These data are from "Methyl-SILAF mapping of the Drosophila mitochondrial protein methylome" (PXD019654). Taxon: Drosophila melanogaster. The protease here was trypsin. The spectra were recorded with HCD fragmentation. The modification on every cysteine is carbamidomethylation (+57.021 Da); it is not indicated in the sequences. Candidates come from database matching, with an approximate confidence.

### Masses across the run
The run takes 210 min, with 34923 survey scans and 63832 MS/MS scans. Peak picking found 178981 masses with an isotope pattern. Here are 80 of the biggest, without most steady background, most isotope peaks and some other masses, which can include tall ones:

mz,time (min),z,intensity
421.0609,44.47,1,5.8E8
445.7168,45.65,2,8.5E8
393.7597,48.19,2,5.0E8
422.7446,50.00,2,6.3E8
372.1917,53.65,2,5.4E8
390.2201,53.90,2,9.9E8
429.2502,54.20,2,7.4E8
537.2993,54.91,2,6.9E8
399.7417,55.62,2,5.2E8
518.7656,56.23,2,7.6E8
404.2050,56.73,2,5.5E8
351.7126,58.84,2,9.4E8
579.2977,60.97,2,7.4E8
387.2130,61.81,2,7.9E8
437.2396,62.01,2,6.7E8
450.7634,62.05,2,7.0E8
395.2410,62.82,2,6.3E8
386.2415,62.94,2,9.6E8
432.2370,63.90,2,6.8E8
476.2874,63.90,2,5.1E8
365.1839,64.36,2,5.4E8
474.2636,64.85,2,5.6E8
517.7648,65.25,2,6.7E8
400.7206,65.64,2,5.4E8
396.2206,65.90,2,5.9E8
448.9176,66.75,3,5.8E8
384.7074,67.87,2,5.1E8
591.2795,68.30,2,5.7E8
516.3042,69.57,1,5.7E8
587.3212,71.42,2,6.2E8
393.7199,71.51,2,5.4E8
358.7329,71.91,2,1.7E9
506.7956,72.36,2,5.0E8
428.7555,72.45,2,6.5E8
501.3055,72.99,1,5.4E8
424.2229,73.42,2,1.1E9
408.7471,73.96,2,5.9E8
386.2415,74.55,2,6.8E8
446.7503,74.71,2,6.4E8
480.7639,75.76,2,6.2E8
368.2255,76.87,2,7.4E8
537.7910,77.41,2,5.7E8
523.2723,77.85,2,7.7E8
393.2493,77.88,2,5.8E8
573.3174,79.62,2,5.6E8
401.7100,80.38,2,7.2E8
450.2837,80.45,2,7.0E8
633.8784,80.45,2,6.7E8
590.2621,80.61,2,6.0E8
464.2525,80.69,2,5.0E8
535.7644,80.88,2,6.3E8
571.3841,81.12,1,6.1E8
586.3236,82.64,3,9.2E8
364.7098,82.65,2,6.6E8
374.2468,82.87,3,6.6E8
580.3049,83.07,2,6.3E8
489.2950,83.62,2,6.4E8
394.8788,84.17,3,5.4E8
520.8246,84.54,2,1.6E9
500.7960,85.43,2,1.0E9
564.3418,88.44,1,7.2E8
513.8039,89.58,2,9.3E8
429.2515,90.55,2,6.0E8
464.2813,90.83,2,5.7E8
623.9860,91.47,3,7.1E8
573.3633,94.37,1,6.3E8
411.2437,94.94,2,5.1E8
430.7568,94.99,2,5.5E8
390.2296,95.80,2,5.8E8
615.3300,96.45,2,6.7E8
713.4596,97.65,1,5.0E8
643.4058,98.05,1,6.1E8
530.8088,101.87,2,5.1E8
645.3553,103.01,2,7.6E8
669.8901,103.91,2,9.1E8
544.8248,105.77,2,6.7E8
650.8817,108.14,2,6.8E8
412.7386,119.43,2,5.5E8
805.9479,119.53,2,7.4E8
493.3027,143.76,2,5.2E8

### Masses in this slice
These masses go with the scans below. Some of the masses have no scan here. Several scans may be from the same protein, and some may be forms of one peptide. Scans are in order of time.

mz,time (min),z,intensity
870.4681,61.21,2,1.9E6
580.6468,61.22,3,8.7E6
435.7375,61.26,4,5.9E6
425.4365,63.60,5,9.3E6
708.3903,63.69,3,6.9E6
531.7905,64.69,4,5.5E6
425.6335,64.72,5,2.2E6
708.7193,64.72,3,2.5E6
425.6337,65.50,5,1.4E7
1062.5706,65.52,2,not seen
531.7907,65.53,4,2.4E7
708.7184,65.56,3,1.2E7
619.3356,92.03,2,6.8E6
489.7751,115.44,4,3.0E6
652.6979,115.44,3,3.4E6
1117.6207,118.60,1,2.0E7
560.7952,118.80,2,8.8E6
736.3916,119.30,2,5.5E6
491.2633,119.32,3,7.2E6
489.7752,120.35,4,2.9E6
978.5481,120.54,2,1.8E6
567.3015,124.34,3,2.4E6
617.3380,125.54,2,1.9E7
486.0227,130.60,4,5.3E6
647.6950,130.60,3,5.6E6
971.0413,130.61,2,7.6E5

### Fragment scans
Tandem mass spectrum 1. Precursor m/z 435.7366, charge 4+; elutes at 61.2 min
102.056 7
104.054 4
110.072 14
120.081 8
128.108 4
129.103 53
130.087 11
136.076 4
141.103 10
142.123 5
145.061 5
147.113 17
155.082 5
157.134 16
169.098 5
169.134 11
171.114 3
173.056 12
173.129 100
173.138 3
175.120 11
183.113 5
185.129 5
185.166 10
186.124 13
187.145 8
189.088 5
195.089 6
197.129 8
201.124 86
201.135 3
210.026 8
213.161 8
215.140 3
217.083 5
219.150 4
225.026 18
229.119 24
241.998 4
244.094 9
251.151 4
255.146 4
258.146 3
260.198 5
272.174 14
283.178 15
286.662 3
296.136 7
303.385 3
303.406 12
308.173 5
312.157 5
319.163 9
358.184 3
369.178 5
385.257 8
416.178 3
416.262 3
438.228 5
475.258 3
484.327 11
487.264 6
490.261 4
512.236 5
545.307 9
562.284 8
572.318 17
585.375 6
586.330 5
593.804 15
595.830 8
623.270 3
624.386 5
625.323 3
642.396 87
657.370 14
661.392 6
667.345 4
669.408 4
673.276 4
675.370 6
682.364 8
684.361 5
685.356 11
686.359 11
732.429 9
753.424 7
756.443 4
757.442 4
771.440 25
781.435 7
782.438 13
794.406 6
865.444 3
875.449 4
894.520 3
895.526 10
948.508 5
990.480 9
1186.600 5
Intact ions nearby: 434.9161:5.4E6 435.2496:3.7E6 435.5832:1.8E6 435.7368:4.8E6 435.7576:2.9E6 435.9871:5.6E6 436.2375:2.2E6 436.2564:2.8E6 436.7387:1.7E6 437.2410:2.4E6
Identified fragments:
y1 +K 147.11
y3 +GD 319.16
y5 +KN(+0.98) 562.28
y6 +I 675.37
y8 +AE 875.45
y8++ 438.23
y9 +D 990.48
y11 +PV 1186.60
y11++ 593.80
y13++ +GK 686.36
y14+++ +P 490.26
b2 +SL 201.12
y1-H2O 129.10
y1-NH3 130.09
y4-H2O 416.18
b2-H2O 183.11
a2 173.13
int PGK 283.18
int PVD 312.16
int PVDAE 512.24
int PVDAEI 625.32
immonium E 102.06
Peptide candidates: {"SLAPGKPVDAEIKN(+0.98)GDK": 0.98}

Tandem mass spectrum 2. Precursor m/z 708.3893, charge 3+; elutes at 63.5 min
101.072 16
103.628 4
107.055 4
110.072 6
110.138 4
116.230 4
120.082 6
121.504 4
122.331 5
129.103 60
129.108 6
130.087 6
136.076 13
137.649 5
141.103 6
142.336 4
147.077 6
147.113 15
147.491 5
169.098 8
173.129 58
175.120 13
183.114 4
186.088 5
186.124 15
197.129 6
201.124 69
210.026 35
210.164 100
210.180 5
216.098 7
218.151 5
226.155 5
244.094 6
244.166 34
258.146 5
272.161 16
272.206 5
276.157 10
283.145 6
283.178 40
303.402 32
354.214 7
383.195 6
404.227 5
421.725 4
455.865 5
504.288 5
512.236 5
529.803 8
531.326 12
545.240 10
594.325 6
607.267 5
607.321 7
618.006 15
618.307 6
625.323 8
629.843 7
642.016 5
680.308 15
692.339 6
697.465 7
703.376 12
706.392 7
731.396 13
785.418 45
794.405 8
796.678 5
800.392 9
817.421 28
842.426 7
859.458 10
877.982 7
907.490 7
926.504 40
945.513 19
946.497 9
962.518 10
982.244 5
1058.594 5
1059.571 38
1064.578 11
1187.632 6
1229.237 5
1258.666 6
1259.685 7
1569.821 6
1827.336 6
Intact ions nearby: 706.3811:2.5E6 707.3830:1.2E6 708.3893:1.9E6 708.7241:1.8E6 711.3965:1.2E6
Compared with scan 1, this peptide measures about 383.23 Da heavier. The peaks in common include scan 1's b2. Shifted by that mass, divided by the ion's charge: scan 1's y5 to 945.51 (y8 here), y6 to 1058.59 (y9 here), y8++ to 629.84 (y11++ here), y11 to 1569.82 (y14 here), y11++ to 785.42 (y14++ here).
Identified fragments:
y1 +R 175.12
y4 +KVE 531.33
y6 +GD 703.38
y7 +N 817.42
y8 +K 945.51
y9 +I 1058.59
y9++ 529.80
y10 +E 1187.63
y10++ 594.33
y11++ +A 629.84
y14 +PVD 1569.82
y14++ 785.42
y16++ +GK 877.98
y17++ +P 926.50
y17+++ 618.01
b2 +SL 201.12
b3 +A 272.16
y7-NH3 800.39
b2-H2O 183.11
a2 173.13
a3 244.17
int PGK 283.18
int APGK 354.21
int PVDA 383.20
int PVDAE 512.24
int PVDAEI 625.32
Peptide candidates: {"SLAPGKPVDAEIKNGDKVER": 0.99}

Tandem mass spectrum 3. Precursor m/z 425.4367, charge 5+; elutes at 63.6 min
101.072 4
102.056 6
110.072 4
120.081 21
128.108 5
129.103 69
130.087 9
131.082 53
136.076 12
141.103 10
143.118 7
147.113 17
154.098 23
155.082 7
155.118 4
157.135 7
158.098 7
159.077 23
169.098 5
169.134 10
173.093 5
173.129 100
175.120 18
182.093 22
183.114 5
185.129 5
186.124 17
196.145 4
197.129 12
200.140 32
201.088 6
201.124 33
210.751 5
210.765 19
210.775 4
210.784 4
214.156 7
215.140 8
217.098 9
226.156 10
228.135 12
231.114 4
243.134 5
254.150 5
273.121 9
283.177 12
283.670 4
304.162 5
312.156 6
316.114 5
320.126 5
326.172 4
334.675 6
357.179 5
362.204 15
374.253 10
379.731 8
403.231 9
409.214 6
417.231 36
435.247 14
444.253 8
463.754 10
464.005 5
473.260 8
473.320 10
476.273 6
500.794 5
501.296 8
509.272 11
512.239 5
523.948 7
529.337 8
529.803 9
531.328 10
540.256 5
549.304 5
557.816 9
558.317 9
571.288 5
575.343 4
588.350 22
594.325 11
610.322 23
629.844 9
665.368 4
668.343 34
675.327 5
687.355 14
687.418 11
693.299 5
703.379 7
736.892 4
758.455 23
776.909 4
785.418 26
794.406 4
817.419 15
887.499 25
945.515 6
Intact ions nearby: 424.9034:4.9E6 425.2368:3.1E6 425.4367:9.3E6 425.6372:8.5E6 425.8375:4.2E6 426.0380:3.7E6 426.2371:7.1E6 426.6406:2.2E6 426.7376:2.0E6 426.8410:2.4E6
Same neutral mass as scan 2, at another charge and at about the same time. Recurring here: that scan's y4, y6, y7, y8, y9++, y10++, y11++ and y14++.
Identified fragments:
y1 +R 175.12
y2 +E 304.16
y3 +V 403.23
y4 +K 531.33
y6 +GD 703.38
y7 +N 817.42
y7++ 409.21
y8 +K 945.52
y8++ 473.26
y9++ +I 529.80
y10++ +E 594.33
y11++ +A 629.84
y12++ +D 687.36
y13++ +V 736.89
y14++ +P 785.42
y14+++ 523.95
b2 +SL 201.12
y14-NH3++ 776.91
b2-H2O 183.11
b3-H2O 254.15
a2 173.13
int PGK 283.18
int PVD 312.16
int DAE 316.11
int PVDAE 512.24
immonium E 102.06
Peptide candidates: {"SLAPGKPVDAEIKNGDKVER": 0.99}

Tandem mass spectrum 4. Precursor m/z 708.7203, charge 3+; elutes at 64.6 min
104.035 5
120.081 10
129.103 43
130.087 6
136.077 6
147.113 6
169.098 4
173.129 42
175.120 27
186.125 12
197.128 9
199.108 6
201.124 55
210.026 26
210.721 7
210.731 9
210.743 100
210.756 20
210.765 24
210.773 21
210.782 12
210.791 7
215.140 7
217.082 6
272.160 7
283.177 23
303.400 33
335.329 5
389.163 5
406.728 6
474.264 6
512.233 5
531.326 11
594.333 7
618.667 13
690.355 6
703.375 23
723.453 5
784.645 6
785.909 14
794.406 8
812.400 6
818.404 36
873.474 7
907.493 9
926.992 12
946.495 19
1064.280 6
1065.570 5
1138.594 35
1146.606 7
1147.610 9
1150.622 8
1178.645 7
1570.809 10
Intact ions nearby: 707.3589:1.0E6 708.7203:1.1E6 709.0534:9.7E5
Against scan 3, this peptide measures about 0.99 Da heavier. The peaks in common include that scan's b2, y1, y4 and y6. Moved by the same mass, divided by the ion's charge: scan 3's y7 to 818.40, y8 to 946.50, y14++ to 785.91.
Identified fragments:
y1 +R 175.12
y4 +KVE 531.33
y6 +GD 703.38
y7 +N(+0.98) 818.40
y8 +K 946.50
y14 1570.81
y14++ 785.91
y17++ +PGK 926.99
b2 +SL 201.12
b3 +A 272.16
b11 1065.57
b12 +I 1178.65
a2 173.13
int PGK 283.18
int PVDAE 512.23
Peptide candidates: {"SLAPGKPVDAEIKN(+0.98)GDKVER": 0.90}

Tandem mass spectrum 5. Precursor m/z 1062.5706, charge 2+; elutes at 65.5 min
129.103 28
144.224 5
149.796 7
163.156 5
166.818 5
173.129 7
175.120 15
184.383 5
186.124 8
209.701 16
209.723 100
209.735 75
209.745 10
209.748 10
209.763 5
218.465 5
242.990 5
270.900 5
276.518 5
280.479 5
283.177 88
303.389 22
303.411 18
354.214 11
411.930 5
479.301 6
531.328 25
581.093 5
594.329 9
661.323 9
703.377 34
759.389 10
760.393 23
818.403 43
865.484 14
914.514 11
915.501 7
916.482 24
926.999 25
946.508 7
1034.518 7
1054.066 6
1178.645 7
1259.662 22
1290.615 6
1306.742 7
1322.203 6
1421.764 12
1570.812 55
The same neutral mass as scan 4, in a different charge state. The peaks in common include scan 4's b12, y1, y4, y6, y7, y14 and y17++.
Identified fragments:
y1 +R 175.12
y4 +KVE 531.33
y6 +GD 703.38
y7 +N(+0.98) 818.40
y11 1259.66
y14 +PVD 1570.81
y17++ +PGK 927.00
b9 865.48
b12 +AEI 1178.65
b13 +K 1306.74
b14 +N(+0.98) 1421.76
a2 173.13
precursor-NH3++ 1054.07
int PGK 283.18
int APGK 354.21
int PGKPV 479.30
int PGKPVD 594.33
Peptide candidates: {"SLAPGKPVDAEIKN(+0.98)GDKVER": 0.90}

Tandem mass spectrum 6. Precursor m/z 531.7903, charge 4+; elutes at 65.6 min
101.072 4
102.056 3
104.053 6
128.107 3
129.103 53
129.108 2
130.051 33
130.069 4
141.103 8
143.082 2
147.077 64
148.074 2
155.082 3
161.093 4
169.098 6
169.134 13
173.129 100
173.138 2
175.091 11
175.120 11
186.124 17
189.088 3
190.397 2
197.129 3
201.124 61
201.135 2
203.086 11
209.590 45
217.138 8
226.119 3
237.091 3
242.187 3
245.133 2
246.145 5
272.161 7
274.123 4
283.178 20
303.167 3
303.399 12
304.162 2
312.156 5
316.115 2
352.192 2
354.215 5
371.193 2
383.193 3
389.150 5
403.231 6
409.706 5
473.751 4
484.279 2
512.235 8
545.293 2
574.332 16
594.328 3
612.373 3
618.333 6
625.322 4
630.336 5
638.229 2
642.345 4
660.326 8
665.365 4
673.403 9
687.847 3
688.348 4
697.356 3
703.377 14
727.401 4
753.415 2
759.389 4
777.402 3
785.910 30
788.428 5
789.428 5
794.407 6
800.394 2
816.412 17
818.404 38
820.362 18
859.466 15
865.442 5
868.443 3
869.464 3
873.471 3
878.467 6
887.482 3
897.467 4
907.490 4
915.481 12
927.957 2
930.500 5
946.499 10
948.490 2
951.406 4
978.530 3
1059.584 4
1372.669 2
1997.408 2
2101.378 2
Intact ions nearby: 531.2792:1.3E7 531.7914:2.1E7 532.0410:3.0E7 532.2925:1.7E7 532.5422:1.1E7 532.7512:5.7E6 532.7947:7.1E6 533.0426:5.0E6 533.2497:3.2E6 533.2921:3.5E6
Same neutral mass as scan 5, in a different charge state and at about the same time. Recurring here: that scan's y1, y6 and y7.
Identified fragments:
y1 +R 175.12
y2 +E 304.16
y3 +V 403.23
y6 +GDK 703.38
y6++ 352.19
y7 +N(+0.98) 818.40
y7++ 409.71
y8 +K 946.50
y8++ 473.75
y9 +I 1059.58
y11++ +AE 630.34
y12++ +D 687.85
y14++ +PV 785.91
y16++ +GK 878.47
y17+++ +P 618.33
b2 +SL 201.12
b3 +A 272.16
y7-H2O 800.39
y14-NH3++ 777.40
y16-H2O++ 869.46
a2 173.13
int APG 226.12
int PGK 283.18
int PVD 312.16
int DAE 316.12
int APGK 354.22
int PVDA 383.19
int PVDAE 512.24
int PGKPVD 594.33
int PVDAEI 625.32
immonium E 102.06
y12++ 13C 688.35
Peptide candidates: {"SLAPGKPVDAEIKN(+0.98)GDKVER": 0.99}

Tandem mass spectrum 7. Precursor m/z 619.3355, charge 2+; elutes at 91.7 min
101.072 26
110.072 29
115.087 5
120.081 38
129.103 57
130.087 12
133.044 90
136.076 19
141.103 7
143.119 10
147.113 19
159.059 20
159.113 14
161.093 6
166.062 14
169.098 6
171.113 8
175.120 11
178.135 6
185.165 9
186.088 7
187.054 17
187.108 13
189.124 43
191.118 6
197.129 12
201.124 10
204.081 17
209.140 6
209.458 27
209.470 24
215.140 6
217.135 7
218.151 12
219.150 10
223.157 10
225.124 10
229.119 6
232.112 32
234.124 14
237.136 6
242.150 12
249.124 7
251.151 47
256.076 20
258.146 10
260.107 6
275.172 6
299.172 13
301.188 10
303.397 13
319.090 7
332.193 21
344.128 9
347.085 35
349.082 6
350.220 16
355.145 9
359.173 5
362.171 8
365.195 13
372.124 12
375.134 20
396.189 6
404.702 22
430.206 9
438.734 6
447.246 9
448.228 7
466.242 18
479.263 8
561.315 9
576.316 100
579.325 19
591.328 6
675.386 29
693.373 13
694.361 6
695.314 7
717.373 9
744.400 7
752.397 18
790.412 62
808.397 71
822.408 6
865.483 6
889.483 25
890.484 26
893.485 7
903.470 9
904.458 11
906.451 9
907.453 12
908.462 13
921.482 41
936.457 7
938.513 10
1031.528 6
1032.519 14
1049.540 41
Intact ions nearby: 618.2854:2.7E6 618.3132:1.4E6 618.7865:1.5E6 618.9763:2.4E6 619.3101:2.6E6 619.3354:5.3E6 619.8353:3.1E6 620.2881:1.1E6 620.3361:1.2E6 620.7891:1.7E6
Identified fragments:
y2 +IG 189.12
b3 +LNH 365.20
b4 +T 466.24
b5 +L 579.33
b6 +N 693.37
b7 +D 808.40
b7++ 404.70
b8 +L 921.48
b9 +Q 1049.54
y2-H2O 171.11
y3-H2O 299.17
b4-H2O 448.23
b5-H2O 561.32
b7-NH3++ 396.19
b8-H2O 903.47
b8-NH3 904.46
b9-H2O 1031.53
b9-NH3 1032.52
a8 893.49
immonium Q 101.07
immonium H 110.07
Peptide candidates: {"LNHTLNDLQIG": 0.95}

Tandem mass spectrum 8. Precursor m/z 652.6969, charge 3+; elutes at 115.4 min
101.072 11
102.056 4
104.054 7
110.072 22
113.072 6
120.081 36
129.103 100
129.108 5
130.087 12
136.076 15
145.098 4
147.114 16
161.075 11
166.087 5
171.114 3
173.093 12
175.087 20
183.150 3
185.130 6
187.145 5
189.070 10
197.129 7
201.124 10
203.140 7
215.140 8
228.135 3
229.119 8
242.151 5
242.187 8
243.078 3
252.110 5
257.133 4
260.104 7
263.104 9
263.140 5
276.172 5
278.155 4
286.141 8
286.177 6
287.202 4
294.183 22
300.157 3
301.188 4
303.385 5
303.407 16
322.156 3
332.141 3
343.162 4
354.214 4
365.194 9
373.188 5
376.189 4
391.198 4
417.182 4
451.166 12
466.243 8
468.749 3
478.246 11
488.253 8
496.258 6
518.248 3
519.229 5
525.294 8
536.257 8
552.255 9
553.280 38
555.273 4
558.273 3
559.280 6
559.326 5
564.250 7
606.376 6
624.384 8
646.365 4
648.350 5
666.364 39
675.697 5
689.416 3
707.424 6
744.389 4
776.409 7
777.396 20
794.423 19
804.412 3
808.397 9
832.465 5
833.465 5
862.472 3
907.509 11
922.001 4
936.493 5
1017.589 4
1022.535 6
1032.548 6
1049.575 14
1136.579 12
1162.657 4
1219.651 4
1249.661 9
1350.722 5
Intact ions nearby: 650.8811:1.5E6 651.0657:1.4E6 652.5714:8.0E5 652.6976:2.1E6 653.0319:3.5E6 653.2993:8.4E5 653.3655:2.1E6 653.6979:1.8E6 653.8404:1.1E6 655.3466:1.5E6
Identified fragments:
y1 +K 147.11
y2 +F 294.18
y3 +W(+15.99) 496.26
y4 +G 553.28
y5 +I 666.36
y6 +Q 794.42
y7 +L 907.51
y8 +D 1022.54
y9 +N 1136.58
y10 +L 1249.66
y11 +T 1350.72
y12++ +H 744.39
y15++ +KLN 922.00
b2 +IK 242.19
b5 +LNH 606.38
b6 +T 707.42
b6++ 354.21
b9 +LND 1049.58
b9++ 525.29
b10 +L 1162.66
y1-H2O 129.10
y1-NH3 130.09
y2-H2O 276.17
y3-H2O 478.25
y4-NH3 536.26
y6-NH3 777.40
b6-H2O 689.42
b9-NH3 1032.55
int LND 343.16
int LNH 365.19
int IGW(+15.99) 373.19
int LNHT 466.24
immonium Q 101.07
immonium H 110.07
immonium F 120.08
Peptide candidates: {"IKLNHTLNDLQIGW(+15.99)FK": 0.90}

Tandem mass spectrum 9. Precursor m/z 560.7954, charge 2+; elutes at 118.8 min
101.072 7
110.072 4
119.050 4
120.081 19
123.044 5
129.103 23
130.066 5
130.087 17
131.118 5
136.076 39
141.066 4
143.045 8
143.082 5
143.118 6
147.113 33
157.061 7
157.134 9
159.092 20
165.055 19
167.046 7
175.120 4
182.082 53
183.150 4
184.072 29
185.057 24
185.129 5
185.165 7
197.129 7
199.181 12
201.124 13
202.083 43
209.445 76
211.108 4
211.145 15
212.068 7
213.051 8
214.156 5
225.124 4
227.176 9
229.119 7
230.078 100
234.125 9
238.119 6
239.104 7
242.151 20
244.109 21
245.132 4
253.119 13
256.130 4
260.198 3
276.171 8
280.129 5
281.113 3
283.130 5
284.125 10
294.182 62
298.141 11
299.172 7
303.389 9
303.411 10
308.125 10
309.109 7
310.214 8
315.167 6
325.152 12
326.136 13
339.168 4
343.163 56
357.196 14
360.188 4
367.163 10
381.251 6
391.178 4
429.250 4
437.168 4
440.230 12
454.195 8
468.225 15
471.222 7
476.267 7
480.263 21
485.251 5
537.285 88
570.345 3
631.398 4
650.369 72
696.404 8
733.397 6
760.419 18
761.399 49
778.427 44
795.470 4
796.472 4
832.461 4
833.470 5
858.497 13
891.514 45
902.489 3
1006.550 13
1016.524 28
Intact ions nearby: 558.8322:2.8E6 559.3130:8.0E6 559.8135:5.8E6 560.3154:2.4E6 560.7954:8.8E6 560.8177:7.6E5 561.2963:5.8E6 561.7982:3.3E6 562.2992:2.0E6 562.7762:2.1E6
Identified fragments:
y1 +K 147.11
y2 +F 294.18
y3 +W 480.26
y4 +G 537.29
y5 +I 650.37
y6 +Q 778.43
y7 +L 891.51
b2 +ND 230.08
b3 +L 343.16
b4 +Q 471.22
y1-H2O 129.10
y1-NH3 130.09
y2-H2O 276.17
y6-NH3 761.40
b2-H2O 212.07
b2-NH3 213.05
b3-H2O 325.15
b3-NH3 326.14
b4-NH3 454.20
a2 202.08
a3 315.17
int DL-CO 201.12
int LQ-CO 214.16
int DL 229.12
int LQ 242.15
int GW 244.11
int QIG 299.17
int IGW 357.20
int GWF 391.18
int QIGW 485.25
immonium Q 101.07
immonium F 120.08
immonium W 159.09
Peptide candidates: {"NDLQIGWFK": 0.99}

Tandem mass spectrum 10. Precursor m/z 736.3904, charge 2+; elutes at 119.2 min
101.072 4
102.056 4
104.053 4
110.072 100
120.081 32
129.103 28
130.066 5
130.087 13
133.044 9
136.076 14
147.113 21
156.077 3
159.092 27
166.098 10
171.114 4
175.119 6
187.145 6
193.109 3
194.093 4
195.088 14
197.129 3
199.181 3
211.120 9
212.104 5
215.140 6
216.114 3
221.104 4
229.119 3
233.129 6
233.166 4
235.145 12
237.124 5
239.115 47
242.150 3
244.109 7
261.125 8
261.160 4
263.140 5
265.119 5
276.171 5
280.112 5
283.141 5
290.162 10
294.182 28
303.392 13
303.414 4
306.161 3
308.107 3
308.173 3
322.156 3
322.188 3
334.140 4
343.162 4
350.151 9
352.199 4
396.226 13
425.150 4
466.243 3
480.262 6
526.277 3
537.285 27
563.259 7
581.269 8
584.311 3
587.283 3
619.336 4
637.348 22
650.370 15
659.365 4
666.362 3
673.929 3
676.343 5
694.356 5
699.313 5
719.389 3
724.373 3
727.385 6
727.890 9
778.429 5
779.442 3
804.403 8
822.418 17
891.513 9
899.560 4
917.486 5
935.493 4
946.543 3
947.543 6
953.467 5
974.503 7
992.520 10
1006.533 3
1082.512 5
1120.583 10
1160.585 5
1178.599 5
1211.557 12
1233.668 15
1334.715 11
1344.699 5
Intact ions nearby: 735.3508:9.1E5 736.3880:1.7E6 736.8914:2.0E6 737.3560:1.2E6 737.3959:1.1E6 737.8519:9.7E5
Relative to scan 9, this peptide measures about 351.19 Da heavier. The peaks in common include scan 9's y1, y2, y3, y4, y5, y6 and y7. Shifted by that mass: that scan's b2 to 581.27 (b5 here), b3 to 694.36 (b6 here), b4 to 822.42 (b7 here).
Identified fragments:
y1 +K 147.11
y2 +F 294.18
y3 +W 480.26
y4 +G 537.29
y5 +I 650.37
y6 +Q 778.43
y7 +L 891.51
y8 +D 1006.53
y9 +N 1120.58
y10 +L 1233.67
y11 +T 1334.72
b2 +HT 239.12
b3 +L 352.20
b4 +N 466.24
b5 +D 581.27
b6 +L 694.36
b7 +Q 822.42
b8 +I 935.49
b9 +G 992.52
b10 +W 1178.60
y1-H2O 129.10
y1-NH3 130.09
y2-H2O 276.17
b2-H2O 221.10
b5-H2O 563.26
b6-H2O 676.34
b7-H2O 804.40
b8-H2O 917.49
b9-H2O 974.50
b10-H2O 1160.59
a2 211.12
a6 666.36
precursor-H2O++ 727.39
int IG 171.11
int TL-CO 187.15
int TL-H2O 197.13
int TL 215.14
int GW-CO 216.11
int DL 229.12
int LQ 242.15
int GW 244.11
int LND 343.16
immonium Q 101.07
immonium H 110.07
immonium F 120.08
immonium W 159.09
precursor-H2O++ 13C 727.89
Peptide candidates: {"HTLNDLQIGWFK": 0.99}

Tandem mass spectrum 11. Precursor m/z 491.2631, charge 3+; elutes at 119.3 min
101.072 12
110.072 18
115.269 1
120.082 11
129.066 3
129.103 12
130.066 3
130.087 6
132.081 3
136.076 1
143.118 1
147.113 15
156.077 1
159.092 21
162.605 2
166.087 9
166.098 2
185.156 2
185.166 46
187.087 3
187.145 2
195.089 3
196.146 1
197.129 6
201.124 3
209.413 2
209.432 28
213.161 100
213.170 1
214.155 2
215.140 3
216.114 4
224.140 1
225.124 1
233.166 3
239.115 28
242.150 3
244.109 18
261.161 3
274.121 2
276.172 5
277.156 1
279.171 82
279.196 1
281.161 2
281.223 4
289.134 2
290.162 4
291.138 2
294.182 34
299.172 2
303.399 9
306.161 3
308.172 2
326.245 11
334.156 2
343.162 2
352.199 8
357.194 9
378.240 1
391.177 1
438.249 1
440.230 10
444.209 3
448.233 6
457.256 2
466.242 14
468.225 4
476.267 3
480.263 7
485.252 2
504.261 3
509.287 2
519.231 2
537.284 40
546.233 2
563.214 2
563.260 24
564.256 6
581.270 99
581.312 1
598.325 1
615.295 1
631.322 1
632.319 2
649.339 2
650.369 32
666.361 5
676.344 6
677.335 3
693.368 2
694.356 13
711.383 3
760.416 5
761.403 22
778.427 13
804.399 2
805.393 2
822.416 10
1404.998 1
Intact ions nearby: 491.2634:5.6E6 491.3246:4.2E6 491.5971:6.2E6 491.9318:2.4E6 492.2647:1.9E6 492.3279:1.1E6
The same neutral mass as scan 10, in a different charge state and at about the same time. Shared peaks include scan 10's b6, b7, y1, y2, y3, y4, y5 and y6.
Identified fragments:
y1 +K 147.11
y2 +F 294.18
y3 +W 480.26
y4 +G 537.28
y5 +I 650.37
y6 +Q 778.43
b2 +HT 239.12
b3 +L 352.20
b4 +N 466.24
b5 +D 581.27
b5++ 291.14
b6 +L 694.36
b7 +Q 822.42
y1-H2O 129.10
y1-NH3 130.09
y2-H2O 276.17
y2-NH3 277.16
y6-NH3 761.40
b4-H2O 448.23
b5-H2O 563.26
b6-H2O 676.34
b7-H2O 804.40
b7-NH3 805.39
a4 438.25
a6 666.36
int TL-CO 187.15
int TL-H2O 197.13
int LQ-CO 214.16
int TL 215.14
int GW-CO 216.11
int LQ 242.15
int GW 244.11
int QIG 299.17
int WF-CO 306.16
int WF 334.16
int LND 343.16
int IGW 357.19
int GWF 391.18
int TLND 444.21
int QIGW 485.25
int IGWF 504.26
immonium Q 101.07
immonium H 110.07
immonium F 120.08
immonium W 159.09
Peptide candidates: {"HTLNDLQIGWFK": 0.99}

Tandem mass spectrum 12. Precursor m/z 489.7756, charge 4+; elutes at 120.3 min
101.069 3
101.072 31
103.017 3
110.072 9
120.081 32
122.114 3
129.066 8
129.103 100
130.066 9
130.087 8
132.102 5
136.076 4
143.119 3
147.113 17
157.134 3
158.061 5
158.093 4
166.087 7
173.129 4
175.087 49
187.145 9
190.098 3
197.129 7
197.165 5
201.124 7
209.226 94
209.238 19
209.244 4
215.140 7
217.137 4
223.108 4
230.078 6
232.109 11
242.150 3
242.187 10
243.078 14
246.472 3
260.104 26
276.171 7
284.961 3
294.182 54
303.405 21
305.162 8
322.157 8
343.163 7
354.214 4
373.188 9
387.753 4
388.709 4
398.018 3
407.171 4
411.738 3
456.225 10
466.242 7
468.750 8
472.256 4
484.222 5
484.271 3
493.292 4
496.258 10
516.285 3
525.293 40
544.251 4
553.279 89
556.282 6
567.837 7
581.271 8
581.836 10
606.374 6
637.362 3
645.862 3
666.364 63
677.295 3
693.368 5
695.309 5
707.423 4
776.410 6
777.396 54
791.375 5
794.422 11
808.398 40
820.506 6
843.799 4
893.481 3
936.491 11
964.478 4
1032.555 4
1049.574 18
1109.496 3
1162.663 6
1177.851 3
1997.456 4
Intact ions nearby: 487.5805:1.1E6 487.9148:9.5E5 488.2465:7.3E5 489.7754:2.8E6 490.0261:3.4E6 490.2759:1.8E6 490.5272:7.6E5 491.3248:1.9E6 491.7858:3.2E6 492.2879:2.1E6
Same neutral mass as scan 8, in a different charge state, but 5 min later. Shared peaks include that scan's b9++, b10, y1, y2, y3, y4, y5 and y6.
Identified fragments:
y1 +K 147.11
y2 +F 294.18
y3 +W(+15.99) 496.26
y4 +G 553.28
y5 +I 666.36
y6 +Q 794.42
b2 +IK 242.19
b5 +LNH 606.37
b6 +T 707.42
b6++ 354.21
b7 +L 820.51
b9 +ND 1049.57
b9++ 525.29
b10 +L 1162.66
b10++ 581.84
b11++ +Q 645.86
y1-H2O 129.10
y1-NH3 130.09
y2-H2O 276.17
y6-NH3 777.40
b9-NH3 1032.56
b9-H2O++ 516.29
int LND 343.16
int IGW(+15.99) 373.19
int GW(+15.99)F 407.17
int LNHT 466.24
int KLNH 493.29
immonium Q 101.07
immonium H 110.07
immonium F 120.08
Peptide candidates: {"IKLNHTLNDLQIGW(+15.99)FK": 0.90}

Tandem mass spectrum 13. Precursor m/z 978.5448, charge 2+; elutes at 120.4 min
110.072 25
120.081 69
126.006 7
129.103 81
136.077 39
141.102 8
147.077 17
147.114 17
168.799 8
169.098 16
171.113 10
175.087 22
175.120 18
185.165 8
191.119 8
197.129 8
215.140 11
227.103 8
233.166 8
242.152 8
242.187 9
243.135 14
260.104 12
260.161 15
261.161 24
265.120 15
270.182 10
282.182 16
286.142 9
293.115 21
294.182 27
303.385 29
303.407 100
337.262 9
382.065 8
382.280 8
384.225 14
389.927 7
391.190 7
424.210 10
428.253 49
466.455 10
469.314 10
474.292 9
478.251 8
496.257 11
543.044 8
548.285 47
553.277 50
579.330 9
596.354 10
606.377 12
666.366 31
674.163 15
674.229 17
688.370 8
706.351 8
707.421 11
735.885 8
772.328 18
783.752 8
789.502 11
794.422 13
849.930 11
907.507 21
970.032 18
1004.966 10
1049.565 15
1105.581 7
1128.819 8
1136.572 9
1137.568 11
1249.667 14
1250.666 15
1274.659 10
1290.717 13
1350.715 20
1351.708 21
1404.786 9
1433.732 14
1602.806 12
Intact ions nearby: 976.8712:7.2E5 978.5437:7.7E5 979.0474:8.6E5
The same neutral mass as scan 12, in a different charge state and at about the same time. The peaks in common include scan 12's b6, b9, y1, y2, y3, y4, y5 and y6.
Identified fragments:
y1 +K 147.11
y2 +F 294.18
y3 +W(+15.99) 496.26
y4 +G 553.28
y5 +I 666.37
y6 +Q 794.42
y7 +L 907.51
y9 +ND 1136.57
y10 +L 1249.67
y11 +T 1350.72
b2 +IK 242.19
b4 +LN 469.31
b5 +H 606.38
b6 +T 707.42
b9 +LND 1049.57
b11 +LQ 1290.72
y1-H2O 129.10
y12-NH3++ 735.89
b3-H2O 337.26
precursor-NH3++ 970.03
immonium H 110.07
immonium F 120.08
y9 13C 1137.57
y10 13C 1250.67
y11 13C 1351.71
Peptide candidates: {"IKLNHTLNDLQIGW(+15.99)FK": 0.90}

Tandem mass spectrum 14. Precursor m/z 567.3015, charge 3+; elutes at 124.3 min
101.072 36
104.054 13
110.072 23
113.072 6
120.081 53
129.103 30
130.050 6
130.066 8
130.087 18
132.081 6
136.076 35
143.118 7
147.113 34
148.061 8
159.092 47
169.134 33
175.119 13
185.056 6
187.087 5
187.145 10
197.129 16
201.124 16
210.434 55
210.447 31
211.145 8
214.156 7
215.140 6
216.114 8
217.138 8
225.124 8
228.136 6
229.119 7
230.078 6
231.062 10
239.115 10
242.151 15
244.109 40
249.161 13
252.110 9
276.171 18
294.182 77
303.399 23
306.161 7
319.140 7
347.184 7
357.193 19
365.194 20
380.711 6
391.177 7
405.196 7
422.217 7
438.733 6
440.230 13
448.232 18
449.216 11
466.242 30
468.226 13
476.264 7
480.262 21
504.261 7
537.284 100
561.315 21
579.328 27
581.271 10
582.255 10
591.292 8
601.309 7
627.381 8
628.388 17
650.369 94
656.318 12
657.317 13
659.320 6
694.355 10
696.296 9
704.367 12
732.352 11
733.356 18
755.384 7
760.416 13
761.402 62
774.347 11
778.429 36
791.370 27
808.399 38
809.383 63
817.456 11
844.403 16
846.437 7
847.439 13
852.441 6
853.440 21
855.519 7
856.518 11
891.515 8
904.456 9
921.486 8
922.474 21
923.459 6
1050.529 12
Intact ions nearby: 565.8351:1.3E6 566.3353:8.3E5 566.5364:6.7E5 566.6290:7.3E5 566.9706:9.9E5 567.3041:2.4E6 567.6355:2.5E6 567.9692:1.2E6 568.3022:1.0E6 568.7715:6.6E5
Relative to scan 11, this peptide measures about 228.12 Da heavier. Shared peaks include scan 11's y1, y2, y3, y4, y5 and y6. Moved by the same mass, divided by the ion's charge: scan 11's b4 to 694.36 (b6 here), b5 to 809.38 (b7 here), b5++ to 405.20 (b7++ here), b6 to 922.47 (b8 here), b7 to 1050.53 (b9 here).
Identified fragments:
y1 +K 147.11
y2 +F 294.18
y3 +W 480.26
y4 +G 537.28
y5 +I 650.37
y6 +Q 778.43
y7 +L 891.52
b2 +LN 228.14
b3 +H 365.19
b4 +T 466.24
b5 +L 579.33
b6 +N(+0.98) 694.36
b7 +D 809.38
b7++ 405.20
b8 +L 922.47
b9 +Q 1050.53
y1-H2O 129.10
y1-NH3 130.09
y2-H2O 276.17
y6-NH3 761.40
b3-H2O 347.18
b4-H2O 448.23
b4-NH3 449.22
b5-H2O 561.32
b7-H2O 791.37
b8-H2O 904.46
int TL-CO 187.15
int TL-H2O 197.13
int LN(+0.98)-CO 201.12
int LQ-CO 214.16
int TL 215.14
int GW-CO 216.11
int LN(+0.98) 229.12
int N(+0.98)D 231.06
int HT 239.12
int LQ 242.15
int GW 244.11
int NH 252.11
int IGW 357.19
int GWF 391.18
int IGWF 504.26
immonium Q 101.07
immonium H 110.07
immonium F 120.08
immonium W 159.09
Peptide candidates: {"LNHTLN(+0.98)DLQIGWFK": 0.99}

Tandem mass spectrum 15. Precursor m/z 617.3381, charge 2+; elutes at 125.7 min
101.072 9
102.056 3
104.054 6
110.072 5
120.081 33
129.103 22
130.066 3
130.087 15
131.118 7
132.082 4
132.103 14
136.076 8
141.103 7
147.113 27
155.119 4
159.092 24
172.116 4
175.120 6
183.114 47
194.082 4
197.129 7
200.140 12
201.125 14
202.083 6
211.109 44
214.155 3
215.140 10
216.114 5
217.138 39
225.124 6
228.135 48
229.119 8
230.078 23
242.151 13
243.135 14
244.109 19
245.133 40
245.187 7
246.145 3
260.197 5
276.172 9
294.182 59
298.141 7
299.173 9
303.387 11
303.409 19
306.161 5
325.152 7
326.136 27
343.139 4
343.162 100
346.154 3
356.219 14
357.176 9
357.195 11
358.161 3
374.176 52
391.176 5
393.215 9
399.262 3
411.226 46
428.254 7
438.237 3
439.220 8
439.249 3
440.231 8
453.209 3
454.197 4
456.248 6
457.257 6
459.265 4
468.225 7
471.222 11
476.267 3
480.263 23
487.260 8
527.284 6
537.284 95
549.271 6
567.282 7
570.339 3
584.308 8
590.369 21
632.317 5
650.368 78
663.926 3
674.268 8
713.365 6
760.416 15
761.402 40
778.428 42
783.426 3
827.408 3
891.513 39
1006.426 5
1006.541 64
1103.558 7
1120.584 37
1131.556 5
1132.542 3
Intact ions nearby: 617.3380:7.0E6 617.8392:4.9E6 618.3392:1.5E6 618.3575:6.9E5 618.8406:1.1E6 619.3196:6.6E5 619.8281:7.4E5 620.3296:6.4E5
Relative to scan 9, this peptide measures about 113.09 Da heavier. The peaks in common include scan 9's y1, y2, y3, y4, y5, y6 and y7. Moved by the same mass: that scan's b2 to 343.16 (b3 here), b3 to 456.25 (b4 here), b4 to 584.31 (b5 here).
Identified fragments:
y1 +K 147.11
y2 +F 294.18
y3 +W 480.26
y4 +G 537.28
y5 +I 650.37
y6 +Q 778.43
y7 +L 891.51
y8 +D 1006.54
y9 +N 1120.58
b2 +LN 228.14
b3 +D 343.16
b4 +L 456.25
b5 +Q 584.31
y1-H2O 129.10
y1-NH3 130.09
y2-H2O 276.17
y6-NH3 761.40
y9-NH3 1103.56
b2-NH3 211.11
b3-H2O 325.15
b3-NH3 326.14
b4-H2O 438.24
b4-NH3 439.22
b5-NH3 567.28
a2 200.14
a4 428.25
int DL-CO 201.13
int ND-CO 202.08
int LQ-CO 214.16
int GW-CO 216.11
int DL 229.12
int ND 230.08
int LQ 242.15
int GW 244.11
int QIG 299.17
int DLQ 357.18
int IGW 357.20
int GWF 391.18
int NDLQ 471.22
immonium Q 101.07
immonium F 120.08
immonium W 159.09
Peptide candidates: {"LNDLQIGWFK": 0.99}

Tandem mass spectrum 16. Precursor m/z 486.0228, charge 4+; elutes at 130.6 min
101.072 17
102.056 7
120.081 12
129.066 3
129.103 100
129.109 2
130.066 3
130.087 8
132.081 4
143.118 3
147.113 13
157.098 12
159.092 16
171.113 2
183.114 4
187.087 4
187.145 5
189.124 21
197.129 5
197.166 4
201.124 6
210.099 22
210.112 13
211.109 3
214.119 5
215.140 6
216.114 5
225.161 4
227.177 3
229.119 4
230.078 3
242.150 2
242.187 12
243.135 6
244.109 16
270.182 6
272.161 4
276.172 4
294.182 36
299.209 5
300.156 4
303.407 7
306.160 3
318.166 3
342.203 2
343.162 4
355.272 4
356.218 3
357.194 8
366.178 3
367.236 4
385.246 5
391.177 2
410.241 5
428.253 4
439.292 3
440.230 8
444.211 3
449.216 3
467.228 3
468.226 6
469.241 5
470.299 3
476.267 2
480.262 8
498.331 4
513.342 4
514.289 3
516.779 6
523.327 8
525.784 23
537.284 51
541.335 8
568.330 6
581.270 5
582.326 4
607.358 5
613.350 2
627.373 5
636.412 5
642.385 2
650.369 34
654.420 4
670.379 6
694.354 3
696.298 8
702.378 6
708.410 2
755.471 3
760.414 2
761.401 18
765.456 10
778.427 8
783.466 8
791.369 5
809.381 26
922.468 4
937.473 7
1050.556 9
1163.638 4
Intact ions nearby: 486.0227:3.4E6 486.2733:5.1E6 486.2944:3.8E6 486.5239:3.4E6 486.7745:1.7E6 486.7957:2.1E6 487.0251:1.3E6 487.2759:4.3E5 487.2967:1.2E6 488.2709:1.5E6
Against scan 14, the neutral mass is about 241.18 Da heavier. The peaks in common include scan 14's y1, y2, y3, y4, y5 and y6. Moved by the same mass, divided by the ion's charge: that scan's b7 to 1050.56 (b9 here), b7++ to 525.78 (b9++ here), b8 to 1163.64 (b10 here).
Identified fragments:
y1 +K 147.11
y2 +F 294.18
y3 +W 480.26
y4 +G 537.28
y5 +I 650.37
y6 +Q 778.43
b2 +IK 242.19
b3 +L 355.27
b4 +N(+0.98) 470.30
b5 +H 607.36
b6 +T 708.41
b9 +LND 1050.56
b9++ 525.78
b10 +L 1163.64
b10++ 582.33
y1-H2O 129.10
y1-NH3 130.09
y2-H2O 276.17
y6-NH3 761.40
b2-NH3 225.16
b9-H2O++ 516.78
int LND 343.16
int IGW 357.19
int LN(+0.98)H 366.18
int GWF 391.18
int TLND 444.21
int LN(+0.98)HT 467.23
immonium Q 101.07
immonium F 120.08
immonium W 159.09
Peptide candidates: {"IKLN(+0.98)HTLNDLQIGWFK": 0.98}

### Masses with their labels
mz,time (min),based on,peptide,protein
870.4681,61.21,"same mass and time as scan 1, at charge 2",SLAPGKPVDAEIKN(+0.98)GDK,mAcon1
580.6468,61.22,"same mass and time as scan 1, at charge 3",SLAPGKPVDAEIKN(+0.98)GDK,mAcon1
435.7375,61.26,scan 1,SLAPGKPVDAEIKN(+0.98)GDK,mAcon1
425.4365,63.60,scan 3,SLAPGKPVDAEIKNGDKVER,mAcon1
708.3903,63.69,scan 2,SLAPGKPVDAEIKNGDKVER,mAcon1
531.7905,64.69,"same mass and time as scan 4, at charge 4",SLAPGKPVDAEIKN(+0.98)GDKVER,mAcon1
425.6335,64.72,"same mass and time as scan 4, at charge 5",SLAPGKPVDAEIKN(+0.98)GDKVER,mAcon1
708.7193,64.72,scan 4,SLAPGKPVDAEIKN(+0.98)GDKVER,mAcon1
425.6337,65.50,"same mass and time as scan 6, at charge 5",SLAPGKPVDAEIKN(+0.98)GDKVER,mAcon1
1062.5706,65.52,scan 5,SLAPGKPVDAEIKN(+0.98)GDKVER,mAcon1
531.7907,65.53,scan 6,SLAPGKPVDAEIKN(+0.98)GDKVER,mAcon1
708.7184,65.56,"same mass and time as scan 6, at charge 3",SLAPGKPVDAEIKN(+0.98)GDKVER,mAcon1
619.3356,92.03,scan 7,LNHTLNDLQIG,mAcon1
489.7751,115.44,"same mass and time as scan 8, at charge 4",IKLNHTLNDLQIGW(+15.99)FK,mAcon1
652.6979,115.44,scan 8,IKLNHTLNDLQIGW(+15.99)FK,mAcon1
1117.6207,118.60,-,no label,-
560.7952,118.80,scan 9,NDLQIGWFK,mAcon1
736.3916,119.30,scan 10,HTLNDLQIGWFK,mAcon1
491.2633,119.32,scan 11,HTLNDLQIGWFK,mAcon1
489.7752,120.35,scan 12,IKLNHTLNDLQIGW(+15.99)FK,mAcon1
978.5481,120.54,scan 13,IKLNHTLNDLQIGW(+15.99)FK,mAcon1
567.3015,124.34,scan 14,LNHTLN(+0.98)DLQIGWFK,mAcon1
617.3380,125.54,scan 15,LNDLQIGWFK,mAcon1
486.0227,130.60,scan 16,IKLN(+0.98)HTLNDLQIGWFK,mAcon1
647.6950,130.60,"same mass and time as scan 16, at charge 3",IKLN(+0.98)HTLNDLQIGWFK,mAcon1
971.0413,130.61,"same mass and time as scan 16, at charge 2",IKLN(+0.98)HTLNDLQIGWFK,mAcon1

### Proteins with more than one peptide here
- Scans 1, 2, 3, 4, 5, 6, 7, 8, 9, 10, 11, 12, 13, 14, 15 and 16: 8 peptides of Aconitate hydratase, mitochondrial (mAcon1, Q9VIE8). These scans cover residues 739-774 of its 787 residues.